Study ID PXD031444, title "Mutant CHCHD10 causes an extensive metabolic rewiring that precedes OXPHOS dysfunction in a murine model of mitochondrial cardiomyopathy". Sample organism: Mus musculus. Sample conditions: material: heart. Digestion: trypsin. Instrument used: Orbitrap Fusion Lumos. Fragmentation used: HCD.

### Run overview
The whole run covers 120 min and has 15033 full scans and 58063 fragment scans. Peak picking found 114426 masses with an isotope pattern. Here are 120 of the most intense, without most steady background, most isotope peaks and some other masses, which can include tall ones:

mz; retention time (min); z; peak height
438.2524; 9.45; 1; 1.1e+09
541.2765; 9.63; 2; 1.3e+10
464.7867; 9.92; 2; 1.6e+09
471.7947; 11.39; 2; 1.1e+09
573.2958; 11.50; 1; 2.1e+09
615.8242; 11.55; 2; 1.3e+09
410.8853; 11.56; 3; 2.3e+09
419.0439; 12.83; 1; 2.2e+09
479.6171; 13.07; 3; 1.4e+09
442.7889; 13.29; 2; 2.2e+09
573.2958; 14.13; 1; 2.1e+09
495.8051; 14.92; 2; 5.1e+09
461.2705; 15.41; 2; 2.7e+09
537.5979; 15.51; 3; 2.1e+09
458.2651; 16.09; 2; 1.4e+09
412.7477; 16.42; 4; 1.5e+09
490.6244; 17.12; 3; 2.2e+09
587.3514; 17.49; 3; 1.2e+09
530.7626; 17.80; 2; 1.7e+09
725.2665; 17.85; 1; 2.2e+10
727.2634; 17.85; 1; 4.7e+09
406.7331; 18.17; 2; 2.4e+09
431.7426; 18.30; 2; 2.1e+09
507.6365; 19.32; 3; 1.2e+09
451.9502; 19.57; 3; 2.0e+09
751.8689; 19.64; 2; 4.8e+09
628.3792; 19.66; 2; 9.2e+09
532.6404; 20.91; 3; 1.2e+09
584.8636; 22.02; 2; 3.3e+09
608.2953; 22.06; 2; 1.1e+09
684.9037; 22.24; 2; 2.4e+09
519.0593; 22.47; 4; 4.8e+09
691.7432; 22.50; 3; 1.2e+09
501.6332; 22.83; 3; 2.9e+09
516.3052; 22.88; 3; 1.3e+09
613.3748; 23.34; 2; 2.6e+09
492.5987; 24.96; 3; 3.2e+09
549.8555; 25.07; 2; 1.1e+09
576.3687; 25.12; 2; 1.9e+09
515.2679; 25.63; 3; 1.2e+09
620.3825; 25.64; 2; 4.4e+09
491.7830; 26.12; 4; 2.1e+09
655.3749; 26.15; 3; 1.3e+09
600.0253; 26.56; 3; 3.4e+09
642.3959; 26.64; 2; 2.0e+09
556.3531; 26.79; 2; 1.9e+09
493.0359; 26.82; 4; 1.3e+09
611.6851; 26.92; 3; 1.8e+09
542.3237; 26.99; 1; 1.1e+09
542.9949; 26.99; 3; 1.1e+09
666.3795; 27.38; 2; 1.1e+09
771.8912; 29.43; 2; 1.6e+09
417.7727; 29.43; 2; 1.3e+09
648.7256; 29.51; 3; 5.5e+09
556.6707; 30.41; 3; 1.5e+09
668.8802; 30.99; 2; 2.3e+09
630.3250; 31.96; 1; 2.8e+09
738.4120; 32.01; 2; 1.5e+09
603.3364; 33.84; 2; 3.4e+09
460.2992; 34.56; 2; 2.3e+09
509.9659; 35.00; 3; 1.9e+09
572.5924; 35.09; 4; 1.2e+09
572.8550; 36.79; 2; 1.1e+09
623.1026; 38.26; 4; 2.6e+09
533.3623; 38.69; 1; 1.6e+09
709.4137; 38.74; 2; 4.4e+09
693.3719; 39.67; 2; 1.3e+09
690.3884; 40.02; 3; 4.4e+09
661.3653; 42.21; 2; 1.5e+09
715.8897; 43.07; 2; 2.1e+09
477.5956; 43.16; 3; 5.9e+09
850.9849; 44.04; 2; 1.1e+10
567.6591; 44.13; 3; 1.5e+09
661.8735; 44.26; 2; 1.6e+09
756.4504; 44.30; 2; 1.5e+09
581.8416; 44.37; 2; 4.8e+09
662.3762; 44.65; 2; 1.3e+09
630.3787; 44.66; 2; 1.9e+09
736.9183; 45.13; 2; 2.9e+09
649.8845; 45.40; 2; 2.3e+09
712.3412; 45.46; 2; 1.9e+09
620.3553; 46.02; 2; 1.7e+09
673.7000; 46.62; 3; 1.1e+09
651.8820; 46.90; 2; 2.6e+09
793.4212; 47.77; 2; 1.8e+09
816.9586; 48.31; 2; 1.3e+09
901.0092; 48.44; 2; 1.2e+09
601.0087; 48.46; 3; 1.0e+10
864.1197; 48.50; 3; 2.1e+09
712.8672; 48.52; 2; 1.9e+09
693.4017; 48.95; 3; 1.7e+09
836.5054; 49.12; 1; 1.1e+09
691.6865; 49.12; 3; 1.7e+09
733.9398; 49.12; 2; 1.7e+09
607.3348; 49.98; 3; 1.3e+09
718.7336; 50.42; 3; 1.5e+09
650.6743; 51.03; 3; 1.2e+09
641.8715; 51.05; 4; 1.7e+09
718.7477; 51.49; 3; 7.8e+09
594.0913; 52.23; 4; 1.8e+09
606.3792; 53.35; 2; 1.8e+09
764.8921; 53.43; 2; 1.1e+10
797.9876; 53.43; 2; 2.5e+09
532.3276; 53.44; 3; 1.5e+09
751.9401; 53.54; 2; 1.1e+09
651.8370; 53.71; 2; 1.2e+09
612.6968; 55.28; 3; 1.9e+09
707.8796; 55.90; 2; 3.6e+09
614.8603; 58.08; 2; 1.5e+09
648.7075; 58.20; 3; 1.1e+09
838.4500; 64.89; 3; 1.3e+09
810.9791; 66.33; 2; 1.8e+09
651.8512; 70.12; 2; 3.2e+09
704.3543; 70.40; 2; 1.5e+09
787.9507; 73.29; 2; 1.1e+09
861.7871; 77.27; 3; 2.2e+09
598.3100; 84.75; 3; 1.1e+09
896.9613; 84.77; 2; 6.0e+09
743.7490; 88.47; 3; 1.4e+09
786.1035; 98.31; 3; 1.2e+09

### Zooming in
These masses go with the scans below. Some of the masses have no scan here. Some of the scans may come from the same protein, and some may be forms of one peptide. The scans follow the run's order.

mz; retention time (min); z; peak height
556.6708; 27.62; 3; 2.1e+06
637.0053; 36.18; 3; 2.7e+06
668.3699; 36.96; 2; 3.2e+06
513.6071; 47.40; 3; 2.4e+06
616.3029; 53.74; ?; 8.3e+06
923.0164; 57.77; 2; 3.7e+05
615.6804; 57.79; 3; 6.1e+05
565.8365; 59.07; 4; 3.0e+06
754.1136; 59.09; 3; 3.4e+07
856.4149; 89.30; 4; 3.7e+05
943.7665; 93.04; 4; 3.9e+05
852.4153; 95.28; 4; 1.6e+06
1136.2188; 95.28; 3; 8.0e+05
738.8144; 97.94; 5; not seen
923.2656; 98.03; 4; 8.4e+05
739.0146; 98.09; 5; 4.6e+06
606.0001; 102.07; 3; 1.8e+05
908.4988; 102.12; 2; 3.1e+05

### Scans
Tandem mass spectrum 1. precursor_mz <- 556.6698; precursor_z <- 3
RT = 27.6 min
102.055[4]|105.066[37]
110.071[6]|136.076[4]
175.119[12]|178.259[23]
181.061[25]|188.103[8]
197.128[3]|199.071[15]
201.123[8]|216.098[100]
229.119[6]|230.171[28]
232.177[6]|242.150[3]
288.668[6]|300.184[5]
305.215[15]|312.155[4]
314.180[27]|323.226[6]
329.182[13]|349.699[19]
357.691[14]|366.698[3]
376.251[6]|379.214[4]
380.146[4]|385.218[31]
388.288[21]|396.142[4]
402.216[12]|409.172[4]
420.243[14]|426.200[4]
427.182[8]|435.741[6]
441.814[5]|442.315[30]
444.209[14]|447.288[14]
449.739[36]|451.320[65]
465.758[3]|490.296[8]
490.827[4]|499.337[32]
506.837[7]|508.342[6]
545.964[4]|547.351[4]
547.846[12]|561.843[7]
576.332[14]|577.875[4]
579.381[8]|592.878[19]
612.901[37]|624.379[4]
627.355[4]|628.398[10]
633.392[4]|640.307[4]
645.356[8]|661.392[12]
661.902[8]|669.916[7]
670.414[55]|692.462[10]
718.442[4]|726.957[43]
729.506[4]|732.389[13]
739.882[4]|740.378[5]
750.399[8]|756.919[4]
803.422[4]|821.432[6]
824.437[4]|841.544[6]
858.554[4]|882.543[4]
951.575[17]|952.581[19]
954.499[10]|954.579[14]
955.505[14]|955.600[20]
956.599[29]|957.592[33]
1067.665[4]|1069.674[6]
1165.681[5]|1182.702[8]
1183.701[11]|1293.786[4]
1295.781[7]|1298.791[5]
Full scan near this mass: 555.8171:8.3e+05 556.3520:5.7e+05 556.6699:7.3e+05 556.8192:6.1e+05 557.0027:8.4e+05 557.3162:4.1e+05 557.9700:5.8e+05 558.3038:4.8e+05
Best match: SQLDINNK[TMTpro]K[TMTpro]
Match probability: 0.99
From: Dynamin-1-like protein (Dnm1l, Q8K1M6)
Interpreted peaks:
a2	188.10
b2-NH3	199.07
b2	216.10
whole tag	305.22
b3-NH3	312.16
b3	329.18
b4-H2O	426.20
b4-NH3	427.18
y2++	442.32
b4	444.21
y1	451.32
y3-NH3++	490.83
y3++	499.34
y4-NH3++	547.85
y5++	612.90
internal NNK[TMTpro]	661.39
y6-NH3++	661.90
y6++	670.41
y7-NH3++	718.44
y7++	726.96

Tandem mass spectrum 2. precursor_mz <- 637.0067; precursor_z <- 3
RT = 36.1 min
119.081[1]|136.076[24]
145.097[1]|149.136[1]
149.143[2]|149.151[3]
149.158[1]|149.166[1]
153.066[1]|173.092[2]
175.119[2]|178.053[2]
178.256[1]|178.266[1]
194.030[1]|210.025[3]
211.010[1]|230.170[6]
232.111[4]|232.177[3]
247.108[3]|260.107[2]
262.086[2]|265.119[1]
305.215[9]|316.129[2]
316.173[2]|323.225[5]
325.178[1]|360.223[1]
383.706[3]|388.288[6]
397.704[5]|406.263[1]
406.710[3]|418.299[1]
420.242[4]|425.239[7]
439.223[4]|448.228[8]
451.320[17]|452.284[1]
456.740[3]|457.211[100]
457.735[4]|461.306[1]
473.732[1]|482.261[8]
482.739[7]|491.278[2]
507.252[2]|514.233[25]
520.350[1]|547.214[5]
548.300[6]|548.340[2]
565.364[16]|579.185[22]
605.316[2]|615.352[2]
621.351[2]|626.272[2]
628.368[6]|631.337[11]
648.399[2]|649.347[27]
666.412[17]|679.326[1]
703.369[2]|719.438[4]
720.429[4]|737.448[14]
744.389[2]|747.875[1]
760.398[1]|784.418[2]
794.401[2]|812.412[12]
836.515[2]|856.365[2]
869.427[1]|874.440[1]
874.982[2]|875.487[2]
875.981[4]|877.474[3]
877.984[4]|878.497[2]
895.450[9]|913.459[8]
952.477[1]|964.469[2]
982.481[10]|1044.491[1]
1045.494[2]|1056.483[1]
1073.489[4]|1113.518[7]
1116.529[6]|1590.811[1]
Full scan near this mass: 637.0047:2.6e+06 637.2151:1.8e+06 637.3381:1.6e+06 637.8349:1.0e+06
Best match: [TMTpro]-DAGTYTC[Carbamidomethyl]VATNK[TMTpro]
Match probability: 0.99
From: Myopalladin (Mypn, Q5DTJ9)
Interpreted peaks:
immonium Y	136.08
whole tag	305.22
y4-H2O++	360.22
b1	420.24
y1	451.32
b2	491.28
b3	548.30
y2-NH3	548.34
y2	565.36
a4	621.35
y3-H2O	648.40
b4	649.35
y3	666.41
y4-H2O	719.44
y4-NH3	720.43
y4	737.45
a5	784.42
b5-H2O	794.40
b5	812.41
y5	836.52
b6-H2O	895.45
b6	913.46
a7	1045.49
b7	1073.49

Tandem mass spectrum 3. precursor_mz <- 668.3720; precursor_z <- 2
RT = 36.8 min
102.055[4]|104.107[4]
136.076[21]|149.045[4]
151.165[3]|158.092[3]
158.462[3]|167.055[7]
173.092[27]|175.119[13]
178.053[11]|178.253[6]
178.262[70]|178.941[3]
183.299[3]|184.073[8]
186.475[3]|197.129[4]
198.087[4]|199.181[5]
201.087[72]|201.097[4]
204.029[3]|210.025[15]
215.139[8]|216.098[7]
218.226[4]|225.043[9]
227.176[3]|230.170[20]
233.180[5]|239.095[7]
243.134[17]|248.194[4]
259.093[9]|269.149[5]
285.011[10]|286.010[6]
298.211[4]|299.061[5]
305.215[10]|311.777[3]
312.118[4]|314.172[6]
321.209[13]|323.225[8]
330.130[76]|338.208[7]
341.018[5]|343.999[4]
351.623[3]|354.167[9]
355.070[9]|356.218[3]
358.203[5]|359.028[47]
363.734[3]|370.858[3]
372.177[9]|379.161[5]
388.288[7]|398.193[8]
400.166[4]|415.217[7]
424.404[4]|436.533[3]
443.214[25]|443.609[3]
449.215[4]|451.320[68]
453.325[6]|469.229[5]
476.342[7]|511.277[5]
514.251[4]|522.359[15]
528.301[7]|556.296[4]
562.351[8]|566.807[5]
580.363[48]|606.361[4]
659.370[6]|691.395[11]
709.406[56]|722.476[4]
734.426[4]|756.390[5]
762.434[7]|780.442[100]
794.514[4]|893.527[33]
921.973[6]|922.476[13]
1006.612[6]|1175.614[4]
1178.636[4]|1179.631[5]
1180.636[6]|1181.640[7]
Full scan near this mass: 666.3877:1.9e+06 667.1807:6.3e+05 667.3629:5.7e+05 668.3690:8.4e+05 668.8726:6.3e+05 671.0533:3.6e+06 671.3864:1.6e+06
Best match: AEELLAEEK[TMTpro]
Match probability: 0.99
From: Dynamin-1-like protein (Dnm1l, Q8K1M6)
Interpreted peaks:
immonium E	102.06
a2	173.09
internal LL-CO	199.18
b2	201.09
internal EL-CO	215.14
internal LL	227.18
internal EL	243.13
internal EE	259.09
internal LLA	298.21
whole tag	305.22
b3-H2O	312.12
internal LAE	314.17
b3	330.13
internal ELL-H2O	338.21
internal EEL-H2O	354.17
internal ELL	356.22
internal EEL	372.18
a4	415.22
b4	443.21
y1	451.32
a5	528.30
b5	556.30
y2-H2O	562.35
y2	580.36
prec-H2O++	659.37
y3-H2O	691.40
y3	709.41
y4-H2O	762.43
y4	780.44
y5	893.53
y6	1006.61

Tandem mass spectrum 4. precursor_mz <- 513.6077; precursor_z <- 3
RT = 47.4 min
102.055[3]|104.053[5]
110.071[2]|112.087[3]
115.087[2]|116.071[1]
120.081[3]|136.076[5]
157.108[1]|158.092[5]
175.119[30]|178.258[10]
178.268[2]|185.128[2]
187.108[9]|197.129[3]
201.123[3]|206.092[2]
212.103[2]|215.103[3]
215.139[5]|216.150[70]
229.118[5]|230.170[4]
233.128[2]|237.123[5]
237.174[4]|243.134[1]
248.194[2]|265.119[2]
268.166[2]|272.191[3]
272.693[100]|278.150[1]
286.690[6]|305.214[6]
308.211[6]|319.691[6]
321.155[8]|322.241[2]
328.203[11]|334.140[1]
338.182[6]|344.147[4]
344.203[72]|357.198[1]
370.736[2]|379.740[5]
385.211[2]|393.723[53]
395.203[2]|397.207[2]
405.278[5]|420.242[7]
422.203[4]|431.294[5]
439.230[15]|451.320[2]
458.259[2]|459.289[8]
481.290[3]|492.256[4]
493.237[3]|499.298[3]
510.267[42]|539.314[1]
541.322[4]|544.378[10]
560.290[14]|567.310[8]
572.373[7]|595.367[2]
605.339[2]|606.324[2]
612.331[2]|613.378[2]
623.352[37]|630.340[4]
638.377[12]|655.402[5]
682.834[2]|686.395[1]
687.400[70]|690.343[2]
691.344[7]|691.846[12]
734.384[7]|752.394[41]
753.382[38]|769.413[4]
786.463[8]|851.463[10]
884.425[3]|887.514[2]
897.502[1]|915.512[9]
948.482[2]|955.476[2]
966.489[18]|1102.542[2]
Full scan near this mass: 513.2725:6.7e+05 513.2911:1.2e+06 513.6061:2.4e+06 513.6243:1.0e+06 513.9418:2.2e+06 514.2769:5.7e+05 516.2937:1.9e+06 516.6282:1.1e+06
Best match: [TMTpro]-DFADMPNLRR
Match probability: 0.99
From: Mimecan (Ogn, Q62000)
Interpreted peaks:
immonium M	104.05
immonium R-NH3	112.09
immonium F	120.08
y1-H2O	157.11
y1-NH3	158.09
y1	175.12
whole tag	305.21
y5-NH3++	319.69
y5++	328.20
internal FAD	334.14
y6-NH3++	385.21
y6++	393.72
b1	420.24
internal PNLR	481.29
a2	539.31
y4-NH3	541.32
y9++	560.29
b2	567.31
y5-NH3	638.38
y5	655.40
y6-NH3	769.41
y8-NH3	955.48
y9-NH3	1102.54

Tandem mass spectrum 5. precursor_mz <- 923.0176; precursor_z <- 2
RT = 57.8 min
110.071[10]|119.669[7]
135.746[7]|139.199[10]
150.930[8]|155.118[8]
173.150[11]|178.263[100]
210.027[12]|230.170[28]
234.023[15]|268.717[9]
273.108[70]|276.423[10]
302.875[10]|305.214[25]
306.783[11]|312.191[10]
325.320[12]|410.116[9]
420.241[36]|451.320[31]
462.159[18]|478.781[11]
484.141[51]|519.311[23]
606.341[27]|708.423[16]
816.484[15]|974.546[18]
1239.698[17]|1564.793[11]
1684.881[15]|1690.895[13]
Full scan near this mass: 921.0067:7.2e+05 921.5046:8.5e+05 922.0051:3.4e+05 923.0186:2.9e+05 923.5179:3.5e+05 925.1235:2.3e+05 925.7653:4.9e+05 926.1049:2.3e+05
Best match: [TMTpro]-DVSPLSAYEQK[TMTpro]
Match probability: 0.99
From: EH domain-binding protein 1 (Ehbp1, Q69ZW3)
Interpreted peaks:
whole tag	305.21
b1	420.24
y1	451.32
b2	519.31
b3	606.34
y3	708.42
b5	816.48
b7	974.55
y8	1239.70

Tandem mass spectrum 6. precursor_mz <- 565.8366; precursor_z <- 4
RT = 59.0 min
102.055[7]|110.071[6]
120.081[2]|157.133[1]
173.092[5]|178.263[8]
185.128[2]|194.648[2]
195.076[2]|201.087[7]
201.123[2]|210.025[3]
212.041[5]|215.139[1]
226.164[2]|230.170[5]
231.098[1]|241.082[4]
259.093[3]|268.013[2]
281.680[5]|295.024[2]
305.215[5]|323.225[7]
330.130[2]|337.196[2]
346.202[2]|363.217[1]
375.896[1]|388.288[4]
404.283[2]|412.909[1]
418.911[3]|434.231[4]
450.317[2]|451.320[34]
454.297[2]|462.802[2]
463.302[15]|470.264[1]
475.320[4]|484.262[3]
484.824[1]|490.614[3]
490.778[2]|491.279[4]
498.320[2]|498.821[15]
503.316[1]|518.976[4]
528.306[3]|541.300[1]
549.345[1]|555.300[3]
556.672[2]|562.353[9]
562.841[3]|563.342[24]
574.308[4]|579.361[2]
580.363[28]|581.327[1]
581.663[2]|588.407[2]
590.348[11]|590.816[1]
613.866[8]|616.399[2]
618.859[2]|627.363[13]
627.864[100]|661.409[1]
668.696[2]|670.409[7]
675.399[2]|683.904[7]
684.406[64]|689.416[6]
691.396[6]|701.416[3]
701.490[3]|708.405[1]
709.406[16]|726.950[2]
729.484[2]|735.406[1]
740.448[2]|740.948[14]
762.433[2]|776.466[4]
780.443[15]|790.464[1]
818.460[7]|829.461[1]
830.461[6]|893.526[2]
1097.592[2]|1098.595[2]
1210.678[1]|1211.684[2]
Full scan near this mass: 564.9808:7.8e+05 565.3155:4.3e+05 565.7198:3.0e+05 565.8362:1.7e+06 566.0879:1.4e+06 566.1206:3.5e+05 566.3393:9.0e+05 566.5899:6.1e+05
Against scan 3, this peptide measures about 924.59 Da heavier. Shared peaks include scan 3's y1, y2, y3, y4 and y5.
Best match: [TMTpro]-TSK[TMTpro]AEELLAEEK[TMTpro]
Match probability: 0.99
From: Dynamin-1-like protein (Dnm1l, Q8K1M6)
Interpreted peaks:
immonium E	102.06
internal LA-CO	157.13
internal AE-CO	173.09
internal LA	185.13
internal AE	201.09
y1++	226.16
internal EE-CO	231.10
internal EE-H2O	241.08
internal EE	259.09
y2-H2O++	281.68
whole tag	305.22
internal AEE	330.13
y3-H2O++	346.20
y1	451.32
b3-H2O++	454.30
b3++	463.30
b4++	498.82
y2-H2O	562.35
b5++	563.34
y2	580.36
b6-H2O++	618.86
b6++	627.86
b7-H2O++	675.40
b7++	684.41
y3-H2O	691.40
y3	709.41
b8++	740.95
y4-H2O	762.43
b9++	776.47
y4	780.44
y5	893.53

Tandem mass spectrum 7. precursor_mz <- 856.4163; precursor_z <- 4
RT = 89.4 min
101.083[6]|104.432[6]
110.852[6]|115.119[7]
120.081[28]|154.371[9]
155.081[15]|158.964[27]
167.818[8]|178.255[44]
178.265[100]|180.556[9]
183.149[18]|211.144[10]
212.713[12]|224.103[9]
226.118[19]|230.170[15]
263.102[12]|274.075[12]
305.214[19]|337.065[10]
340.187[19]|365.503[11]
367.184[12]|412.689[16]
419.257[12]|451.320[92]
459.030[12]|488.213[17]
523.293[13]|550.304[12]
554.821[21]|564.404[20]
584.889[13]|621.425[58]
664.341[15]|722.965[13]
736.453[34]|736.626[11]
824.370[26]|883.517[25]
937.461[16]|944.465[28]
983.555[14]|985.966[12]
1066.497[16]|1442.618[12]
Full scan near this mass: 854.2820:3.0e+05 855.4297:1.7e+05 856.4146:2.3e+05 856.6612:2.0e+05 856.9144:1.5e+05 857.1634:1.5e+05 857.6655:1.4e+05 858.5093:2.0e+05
Best match: [TMTpro]-NMNC[Carbamidomethyl]IEM[Oxidation]GGNPLENSGFEPGAFDGLK[TMTpro]
Match probability: 0.90
From: Biglycan (Bgn, P28653)
Interpreted peaks:
immonium F	120.08
internal PGA	226.12
whole tag	305.21
internal PLE	340.19
b1	419.26
y1	451.32
internal PGAFD	488.21
b2	550.30
y8++	554.82
y2	564.40
y3	621.43
b3	664.34
y4	736.45
b4	824.37
y5	883.52
b5	937.46
b6	1066.50

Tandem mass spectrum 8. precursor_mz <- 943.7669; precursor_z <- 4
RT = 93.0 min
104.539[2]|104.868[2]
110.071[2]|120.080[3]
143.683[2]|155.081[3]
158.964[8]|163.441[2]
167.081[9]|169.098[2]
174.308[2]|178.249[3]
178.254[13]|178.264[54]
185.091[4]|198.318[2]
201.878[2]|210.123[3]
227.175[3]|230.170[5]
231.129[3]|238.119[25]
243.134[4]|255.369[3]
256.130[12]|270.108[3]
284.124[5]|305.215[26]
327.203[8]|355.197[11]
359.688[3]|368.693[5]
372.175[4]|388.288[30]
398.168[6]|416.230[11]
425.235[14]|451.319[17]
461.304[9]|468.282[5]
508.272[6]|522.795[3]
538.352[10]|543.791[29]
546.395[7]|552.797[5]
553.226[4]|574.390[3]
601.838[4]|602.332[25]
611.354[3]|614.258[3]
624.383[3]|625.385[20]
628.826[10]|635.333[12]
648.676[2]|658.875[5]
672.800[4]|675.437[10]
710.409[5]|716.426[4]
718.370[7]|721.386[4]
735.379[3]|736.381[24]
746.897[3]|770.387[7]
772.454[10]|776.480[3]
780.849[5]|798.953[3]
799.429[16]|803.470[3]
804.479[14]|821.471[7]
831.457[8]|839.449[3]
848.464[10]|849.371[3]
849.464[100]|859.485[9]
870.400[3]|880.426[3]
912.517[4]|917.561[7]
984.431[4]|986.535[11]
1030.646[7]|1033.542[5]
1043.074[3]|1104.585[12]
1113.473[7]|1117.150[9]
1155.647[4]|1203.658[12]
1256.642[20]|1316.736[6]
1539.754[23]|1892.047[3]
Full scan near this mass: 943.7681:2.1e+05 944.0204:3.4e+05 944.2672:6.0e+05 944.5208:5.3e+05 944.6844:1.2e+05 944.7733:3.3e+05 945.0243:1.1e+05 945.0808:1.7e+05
Best match: [TMTpro]-AGSDTLPSAVLLEELK[TMTpro]PGEPGDQSFSSK[TMTpro]
Match probability: 0.99
From: Neugrin (Ngrn, Q99KS2)
Interpreted peaks:
immonium F	120.08
internal PSA-H2O	238.12
internal PSA	256.13
internal PGD	270.11
internal PGE	284.12
whole tag	305.22
internal PSAV	355.20
internal LEE	372.18
internal PGDQ	398.17
y1	451.32
internal PSAVL	468.28
y2	538.35
internal PGEPGD	553.23
y3	625.39
y9++	628.83
b4	635.33
internal ELK[TMTpro]	675.44
internal K[TMTpro]PGE	716.43
b5-H2O	718.37
b5	736.38
y12++	770.39
y4	772.45
internal EELK[TMTpro]	804.48
a6	821.47
b6-H2O	831.46
b6	849.46
y5	859.49
y13++	986.54
b8	1033.54
y14++	1043.07
b9	1104.59
b16++	1117.15
b10	1203.66
y9	1256.64
b11	1316.74
y12	1539.75

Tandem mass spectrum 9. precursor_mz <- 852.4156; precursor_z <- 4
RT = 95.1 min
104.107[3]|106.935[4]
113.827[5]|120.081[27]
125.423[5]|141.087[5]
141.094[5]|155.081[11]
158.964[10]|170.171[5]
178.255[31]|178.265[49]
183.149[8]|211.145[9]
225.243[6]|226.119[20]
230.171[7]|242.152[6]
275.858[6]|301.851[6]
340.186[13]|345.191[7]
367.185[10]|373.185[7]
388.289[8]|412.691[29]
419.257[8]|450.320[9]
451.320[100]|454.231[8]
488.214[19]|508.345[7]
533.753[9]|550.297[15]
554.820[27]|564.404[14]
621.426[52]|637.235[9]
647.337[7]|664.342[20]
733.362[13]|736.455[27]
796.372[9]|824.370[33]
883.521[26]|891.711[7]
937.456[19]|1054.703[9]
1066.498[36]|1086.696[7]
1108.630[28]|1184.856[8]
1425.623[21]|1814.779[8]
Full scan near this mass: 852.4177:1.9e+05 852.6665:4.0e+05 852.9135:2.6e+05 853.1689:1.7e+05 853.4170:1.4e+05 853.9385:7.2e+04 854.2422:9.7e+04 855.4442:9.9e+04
Against scan 7, the neutral mass is about 16.00 Da lighter. Recurring here: scan 7's b5, b6, y1, y2, y3, y4, y5 and y8++.
Best match: [TMTpro]-NMNC[Carbamidomethyl]IEMGGNPLENSGFEPGAFDGLK[TMTpro]
Match probability: 0.99
From: Biglycan (Bgn, P28653)
Interpreted peaks:
immonium F	120.08
internal PG	155.08
internal PL-CO	183.15
internal PL	211.15
internal PGA	226.12
internal PLE	340.19
internal PGAF	373.19
b1	419.26
y1	451.32
internal NPLE	454.23
internal PGAFD	488.21
b2	550.30
y8++	554.82
y2	564.40
y3	621.43
b3	664.34
y4	736.46
a4	796.37
b4	824.37
y5	883.52
b5	937.46
b6	1066.50
y8	1108.63
b10	1425.62

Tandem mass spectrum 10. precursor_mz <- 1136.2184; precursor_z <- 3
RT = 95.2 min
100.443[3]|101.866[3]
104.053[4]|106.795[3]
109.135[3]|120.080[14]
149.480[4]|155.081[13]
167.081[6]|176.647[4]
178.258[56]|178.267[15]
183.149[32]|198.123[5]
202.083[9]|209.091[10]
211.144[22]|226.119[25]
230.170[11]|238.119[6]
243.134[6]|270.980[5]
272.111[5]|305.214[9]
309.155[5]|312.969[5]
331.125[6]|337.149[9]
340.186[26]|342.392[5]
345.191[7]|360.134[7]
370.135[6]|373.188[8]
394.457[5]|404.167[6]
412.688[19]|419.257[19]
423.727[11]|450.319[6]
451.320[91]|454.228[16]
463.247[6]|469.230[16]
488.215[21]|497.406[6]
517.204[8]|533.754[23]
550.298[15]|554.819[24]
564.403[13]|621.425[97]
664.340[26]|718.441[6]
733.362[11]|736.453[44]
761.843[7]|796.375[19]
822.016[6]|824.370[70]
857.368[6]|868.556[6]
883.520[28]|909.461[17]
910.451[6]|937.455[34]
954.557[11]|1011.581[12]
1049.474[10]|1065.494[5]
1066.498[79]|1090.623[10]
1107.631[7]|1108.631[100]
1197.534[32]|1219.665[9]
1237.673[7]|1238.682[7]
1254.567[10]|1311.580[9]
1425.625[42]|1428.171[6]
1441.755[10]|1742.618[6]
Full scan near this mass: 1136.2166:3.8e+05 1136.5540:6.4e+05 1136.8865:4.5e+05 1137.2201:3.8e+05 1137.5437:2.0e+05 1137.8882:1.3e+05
Same neutral mass as scan 9, in a different charge state and at about the same time. Shared peaks include that scan's b10, y1, y2, y3, y4, y5, y8 and y8++.
Best match: [TMTpro]-NMNC[Carbamidomethyl]IEMGGNPLENSGFEPGAFDGLK[TMTpro]
Match probability: 0.99
From: Biglycan (Bgn, P28653)
Interpreted peaks:
immonium M	104.05
immonium F	120.08
internal PG	155.08
internal PL-CO	183.15
internal NS	202.08
internal PL	211.14
internal PGA	226.12
internal IE	243.13
whole tag	305.21
internal ENS	331.13
internal PLE	340.19
internal MGGN	360.13
internal PGAF	373.19
b1	419.26
y1	451.32
internal NPLE	454.23
internal PGAFD	488.22
internal NC[Carbamidomethyl]IE	517.20
b2	550.30
y8++	554.82
y2	564.40
y3	621.43
b3	664.34
y4-H2O	718.44
y4	736.45
a4	796.38
b4	824.37
y5	883.52
a5	909.46
b5	937.46
y6	954.56
y7	1011.58
b6-NH3	1049.47
b6	1066.50
y8-H2O	1090.62
y8	1108.63
b7	1197.53
y9-H2O	1219.67
y9	1237.67
y9 13C	1238.68
b8	1254.57
b9	1311.58
b10	1425.63
y11	1441.76

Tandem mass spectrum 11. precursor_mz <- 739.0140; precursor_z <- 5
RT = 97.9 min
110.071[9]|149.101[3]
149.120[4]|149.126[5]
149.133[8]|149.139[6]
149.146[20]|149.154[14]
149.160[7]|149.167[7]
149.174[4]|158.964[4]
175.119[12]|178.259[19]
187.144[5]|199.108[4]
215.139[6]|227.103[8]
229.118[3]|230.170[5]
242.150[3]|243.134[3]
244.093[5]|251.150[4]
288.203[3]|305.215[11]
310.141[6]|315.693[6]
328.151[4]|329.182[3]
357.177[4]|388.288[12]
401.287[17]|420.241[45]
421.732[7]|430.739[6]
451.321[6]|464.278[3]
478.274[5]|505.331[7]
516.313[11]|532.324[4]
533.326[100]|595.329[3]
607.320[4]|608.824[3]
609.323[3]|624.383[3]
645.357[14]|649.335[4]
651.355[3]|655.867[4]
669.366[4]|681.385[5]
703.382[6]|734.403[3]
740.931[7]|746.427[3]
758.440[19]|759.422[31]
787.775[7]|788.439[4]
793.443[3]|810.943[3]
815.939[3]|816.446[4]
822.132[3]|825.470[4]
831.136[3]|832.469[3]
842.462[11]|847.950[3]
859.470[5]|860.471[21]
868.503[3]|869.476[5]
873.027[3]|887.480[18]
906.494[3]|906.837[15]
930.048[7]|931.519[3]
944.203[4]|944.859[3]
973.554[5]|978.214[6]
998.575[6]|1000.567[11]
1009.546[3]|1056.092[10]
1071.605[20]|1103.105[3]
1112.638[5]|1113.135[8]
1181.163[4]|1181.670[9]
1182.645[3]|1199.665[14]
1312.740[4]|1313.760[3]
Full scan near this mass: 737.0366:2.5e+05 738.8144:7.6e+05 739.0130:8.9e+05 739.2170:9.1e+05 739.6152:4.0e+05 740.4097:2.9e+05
Best match: [TMTpro]-DLPETLNELHLDHNK[TMTpro]IQAIELEDLLR isolated at M+1
Match probability: 0.75
Competing matches: [TMTpro]-DLPETLDELHLDHNK[TMTpro]IQAIELEDLLR (confidence 0.15)
From: Biglycan (Bgn, P28653), if the peptide is right
Interpreted peaks for the leading candidate:
immonium H	110.07
y1	175.12
internal TL-CO	187.14
internal PE-CO	199.11
internal TL	215.14
internal PE	227.10
internal LD	229.12
internal IQ	242.15
internal EL	243.13
internal NE	244.09
internal LH	251.15
y2	288.20
whole tag	305.22
internal PET-H2O	310.14
internal PET	328.15
internal TLN	329.18
internal LNE	357.18
y3	401.29
b1	420.24
a2	505.33
y4	516.31
b2	533.33
y5	645.36
b14+++	649.34
y6	758.44
b4	759.42
y17+++	787.78
b15+++	793.44
y18+++	825.47
b16+++	831.14
a5	832.47
b5-H2O	842.46
b12++	847.95
b5	860.47
y7-H2O	869.48
y12++	873.03
y7	887.48
y20+++	906.49
y13++	930.05
y21+++	944.20
b6	973.55
b20+++	978.21
y14++	998.58
y8	1000.57
y15++	1056.09
y9	1071.61
y16++	1112.64
y16++ 13C	1113.14
y17++	1181.16
y17++ 13C	1181.67
y10-NH3	1182.65
y10	1199.67
y11	1312.74

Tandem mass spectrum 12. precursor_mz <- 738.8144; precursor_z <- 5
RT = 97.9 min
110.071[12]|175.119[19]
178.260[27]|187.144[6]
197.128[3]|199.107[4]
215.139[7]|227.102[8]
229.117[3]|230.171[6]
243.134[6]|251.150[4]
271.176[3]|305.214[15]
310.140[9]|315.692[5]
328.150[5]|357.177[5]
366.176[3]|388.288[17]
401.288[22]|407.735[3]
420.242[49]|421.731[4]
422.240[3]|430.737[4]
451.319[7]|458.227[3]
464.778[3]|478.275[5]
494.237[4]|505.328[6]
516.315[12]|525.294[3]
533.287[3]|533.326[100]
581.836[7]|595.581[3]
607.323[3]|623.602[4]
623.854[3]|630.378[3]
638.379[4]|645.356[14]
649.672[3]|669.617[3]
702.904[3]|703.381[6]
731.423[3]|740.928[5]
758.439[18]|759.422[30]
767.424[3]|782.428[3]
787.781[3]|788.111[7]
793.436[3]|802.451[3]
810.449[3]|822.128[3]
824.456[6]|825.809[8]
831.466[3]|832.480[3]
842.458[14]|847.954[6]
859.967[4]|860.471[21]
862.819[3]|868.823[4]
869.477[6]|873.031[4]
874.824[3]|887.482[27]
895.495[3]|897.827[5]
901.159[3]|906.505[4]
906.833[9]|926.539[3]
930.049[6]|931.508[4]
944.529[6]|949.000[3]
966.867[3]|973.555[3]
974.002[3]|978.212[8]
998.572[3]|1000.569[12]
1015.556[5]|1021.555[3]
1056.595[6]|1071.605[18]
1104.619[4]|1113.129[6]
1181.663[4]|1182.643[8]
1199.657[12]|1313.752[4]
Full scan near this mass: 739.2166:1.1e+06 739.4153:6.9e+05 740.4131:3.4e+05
Best match: [TMTpro]-DLPETLNELHLDHNK[TMTpro]IQAIELEDLLR
Match probability: 0.99
From: Biglycan (Bgn, P28653)
Interpreted peaks:
immonium H	110.07
y1	175.12
internal TL-CO	187.14
internal TL-H2O	197.13
internal PE-CO	199.11
internal TL	215.14
internal PE	227.10
internal LD	229.12
internal EL	243.13
internal LH	251.15
y2-NH3	271.18
whole tag	305.21
internal PET-H2O	310.14
internal PET	328.15
internal LNE	357.18
internal HLD	366.18
y3	401.29
b1	420.24
internal ETLN	458.23
internal NELH	494.24
a2	505.33
y4	516.32
b2	533.33
b3	630.38
y5	645.36
a4	731.42
y6	758.44
b4	759.42
y17+++	787.78
y17+++ 13C	788.11
b15+++	793.44
a5	832.48
b5-H2O	842.46
b12++	847.95
b5	860.47
y7-H2O	869.48
y12++	873.03
y7	887.48
y20+++	906.51
y20+++ 13C	906.83
y13++	930.05
b6	973.56
b20+++	978.21
y14++	998.57
y8	1000.57
y9	1071.61
y10-H2O	1181.66
y10-NH3	1182.64
y10	1199.66

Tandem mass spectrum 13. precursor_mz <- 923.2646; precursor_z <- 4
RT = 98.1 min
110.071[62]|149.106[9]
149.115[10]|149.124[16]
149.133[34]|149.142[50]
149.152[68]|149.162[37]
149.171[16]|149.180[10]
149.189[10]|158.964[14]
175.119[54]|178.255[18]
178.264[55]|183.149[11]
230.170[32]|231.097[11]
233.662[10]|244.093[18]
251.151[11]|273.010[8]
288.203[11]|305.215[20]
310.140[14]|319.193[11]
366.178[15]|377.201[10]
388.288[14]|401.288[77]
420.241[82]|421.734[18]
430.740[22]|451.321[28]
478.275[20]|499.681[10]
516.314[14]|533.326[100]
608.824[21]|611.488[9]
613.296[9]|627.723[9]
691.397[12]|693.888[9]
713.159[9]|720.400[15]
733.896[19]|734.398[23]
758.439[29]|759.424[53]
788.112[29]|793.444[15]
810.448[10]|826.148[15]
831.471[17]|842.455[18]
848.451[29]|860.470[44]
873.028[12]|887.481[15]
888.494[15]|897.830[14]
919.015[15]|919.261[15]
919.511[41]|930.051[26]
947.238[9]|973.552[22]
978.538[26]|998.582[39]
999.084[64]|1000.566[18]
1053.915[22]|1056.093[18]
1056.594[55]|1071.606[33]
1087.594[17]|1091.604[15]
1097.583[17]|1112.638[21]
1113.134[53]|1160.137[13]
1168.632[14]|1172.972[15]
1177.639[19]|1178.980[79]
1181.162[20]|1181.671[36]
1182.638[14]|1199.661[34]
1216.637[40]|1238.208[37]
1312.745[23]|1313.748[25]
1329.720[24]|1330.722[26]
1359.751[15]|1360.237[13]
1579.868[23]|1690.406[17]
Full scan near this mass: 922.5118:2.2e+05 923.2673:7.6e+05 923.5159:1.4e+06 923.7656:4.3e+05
Same neutral mass as scan 12, at another charge and at about the same time. Shared peaks include that scan's y6, y7, y8, y9, y10, y12++, y13++ and y14++.
Best match: [TMTpro]-DLPETLNELHLDHNK[TMTpro]IQAIELEDLLR
Match probability: 0.99
From: Biglycan (Bgn, P28653)
Interpreted peaks:
immonium H	110.07
y1	175.12
internal ET	231.10
internal NE	244.09
internal LH	251.15
y2	288.20
whole tag	305.22
internal HLD	366.18
y3	401.29
b1	420.24
y4	516.31
b2	533.33
b10++	733.90
b10++ 13C	734.40
y6	758.44
b4	759.42
b15+++	793.44
b5-H2O	842.46
b5	860.47
y12++	873.03
y7	887.48
prec-NH3++++	919.02
prec-NH3++++ 13C	919.26
prec-NH3++++ 13C2	919.51
y13++	930.05
b6	973.55
y14++	998.58
y14++ 13C	999.08
y8	1000.57
y15++	1056.09
y9	1071.61
b7	1087.59
y16++	1112.64
y16++ 13C	1113.13
y17++	1181.16
y17++ 13C	1181.67
y10-NH3	1182.64
y10	1199.66
b8	1216.64
y11	1312.75
y11 13C	1313.75
b9	1329.72
b9 13C	1330.72
b11	1579.87

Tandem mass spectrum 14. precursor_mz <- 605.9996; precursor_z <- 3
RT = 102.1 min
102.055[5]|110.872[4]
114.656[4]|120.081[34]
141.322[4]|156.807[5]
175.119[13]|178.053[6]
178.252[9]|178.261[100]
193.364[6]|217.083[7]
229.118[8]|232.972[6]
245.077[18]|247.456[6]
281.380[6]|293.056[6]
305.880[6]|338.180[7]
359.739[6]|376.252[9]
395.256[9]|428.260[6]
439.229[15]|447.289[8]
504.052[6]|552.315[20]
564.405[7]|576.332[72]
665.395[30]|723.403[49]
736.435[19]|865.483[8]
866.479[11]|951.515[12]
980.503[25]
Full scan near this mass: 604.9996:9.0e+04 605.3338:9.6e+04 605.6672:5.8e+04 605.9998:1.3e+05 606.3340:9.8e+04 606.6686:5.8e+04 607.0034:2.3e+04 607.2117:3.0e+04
Best match: [TMTpro]-AAEFLDEALLTYR
Match probability: 0.99
From: Serine/threonine/tyrosine-interacting-like protein 2 (Styxl2, Q148W8)
Interpreted peaks:
immonium E	102.06
immonium F	120.08
y1	175.12
internal DE-CO	217.08
internal LD	229.12
internal DE	245.08
y2	338.18
b1	376.25
y3	439.23
b2	447.29
y4	552.32
b3	576.33
y5	665.40
b4	723.40
y6	736.44
y7	865.48
b6	951.52
y8	980.50

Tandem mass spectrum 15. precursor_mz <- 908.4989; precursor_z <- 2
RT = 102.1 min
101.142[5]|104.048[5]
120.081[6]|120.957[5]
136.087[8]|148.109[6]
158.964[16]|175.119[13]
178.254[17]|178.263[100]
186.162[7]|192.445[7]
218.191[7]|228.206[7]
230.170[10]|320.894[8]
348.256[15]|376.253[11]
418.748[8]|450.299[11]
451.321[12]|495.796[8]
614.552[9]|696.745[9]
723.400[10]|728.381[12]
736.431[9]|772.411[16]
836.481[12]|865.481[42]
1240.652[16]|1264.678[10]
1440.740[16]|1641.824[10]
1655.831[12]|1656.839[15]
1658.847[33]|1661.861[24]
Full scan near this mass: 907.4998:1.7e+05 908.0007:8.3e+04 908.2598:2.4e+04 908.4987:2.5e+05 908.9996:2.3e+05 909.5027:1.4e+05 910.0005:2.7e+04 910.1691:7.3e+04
Same neutral mass as scan 14, in a different charge state and at about the same time. The peaks in common include that scan's b1, b4, y1, y6 and y7.
Best match: [TMTpro]-AAEFLDEALLTYR
Match probability: 0.99
From: Serine/threonine/tyrosine-interacting-like protein 2 (Styxl2, Q148W8)
Interpreted peaks:
immonium F	120.08
y1	175.12
a1	348.26
b1	376.25
b4	723.40
y6	736.43
b5	836.48
y7	865.48
y10	1240.65
b9	1264.68
y12	1440.74

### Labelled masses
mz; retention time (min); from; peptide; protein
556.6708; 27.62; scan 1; SQLDINNK[TMTpro]K[TMTpro]; Dnm1l
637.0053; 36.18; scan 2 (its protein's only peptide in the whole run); [TMTpro]-DAGTYTC[Carbamidomethyl]VATNK[TMTpro]; Mypn (rests on one peptide)
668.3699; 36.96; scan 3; AEELLAEEK[TMTpro]; Dnm1l
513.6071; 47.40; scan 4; [TMTpro]-DFADMPNLRR; Ogn
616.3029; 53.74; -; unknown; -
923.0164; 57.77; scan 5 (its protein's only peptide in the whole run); [TMTpro]-DVSPLSAYEQK[TMTpro]; Ehbp1 (rests on one peptide)
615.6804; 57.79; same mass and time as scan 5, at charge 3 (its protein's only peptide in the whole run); [TMTpro]-DVSPLSAYEQK[TMTpro]; Ehbp1 (rests on one peptide)
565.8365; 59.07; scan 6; [TMTpro]-TSK[TMTpro]AEELLAEEK[TMTpro]; Dnm1l
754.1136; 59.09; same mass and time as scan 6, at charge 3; [TMTpro]-TSK[TMTpro]AEELLAEEK[TMTpro]; Dnm1l
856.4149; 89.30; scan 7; [TMTpro]-NMNC[Carbamidomethyl]IEM[Oxidation]GGNPLENSGFEPGAFDGLK[TMTpro]; Bgn
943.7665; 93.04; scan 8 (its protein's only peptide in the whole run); [TMTpro]-AGSDTLPSAVLLEELK[TMTpro]PGEPGDQSFSSK[TMTpro]; Ngrn (rests on one peptide)
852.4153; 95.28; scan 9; [TMTpro]-NMNC[Carbamidomethyl]IEMGGNPLENSGFEPGAFDGLK[TMTpro]; Bgn
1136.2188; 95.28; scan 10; [TMTpro]-NMNC[Carbamidomethyl]IEMGGNPLENSGFEPGAFDGLK[TMTpro]; Bgn
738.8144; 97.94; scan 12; [TMTpro]-DLPETLNELHLDHNK[TMTpro]IQAIELEDLLR; Bgn
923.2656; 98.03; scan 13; [TMTpro]-DLPETLNELHLDHNK[TMTpro]IQAIELEDLLR; Bgn
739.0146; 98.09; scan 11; [TMTpro]-DLPETLNELHLDHNK[TMTpro]IQAIELEDLLR isolated at M+1 (uncertain); Bgn, if the peptide is right
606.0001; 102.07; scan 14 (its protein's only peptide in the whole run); [TMTpro]-AAEFLDEALLTYR; Styxl2 (rests on one peptide)
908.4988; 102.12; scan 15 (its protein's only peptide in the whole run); [TMTpro]-AAEFLDEALLTYR; Styxl2 (rests on one peptide)

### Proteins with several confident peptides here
- Scans 1, 3 and 6: 3 peptides of Dynamin-1-like protein (Dnm1l, Q8K1M6). These scans cover residues 248-256 and 595-606 of its 736 residues.
- Scans 7, 9, 10, 12 and 13: 2 peptides of Biglycan (Bgn, P28653). These scans cover residues 185-210 and 227-252 of its 369 residues. Scan 11 may belong here too.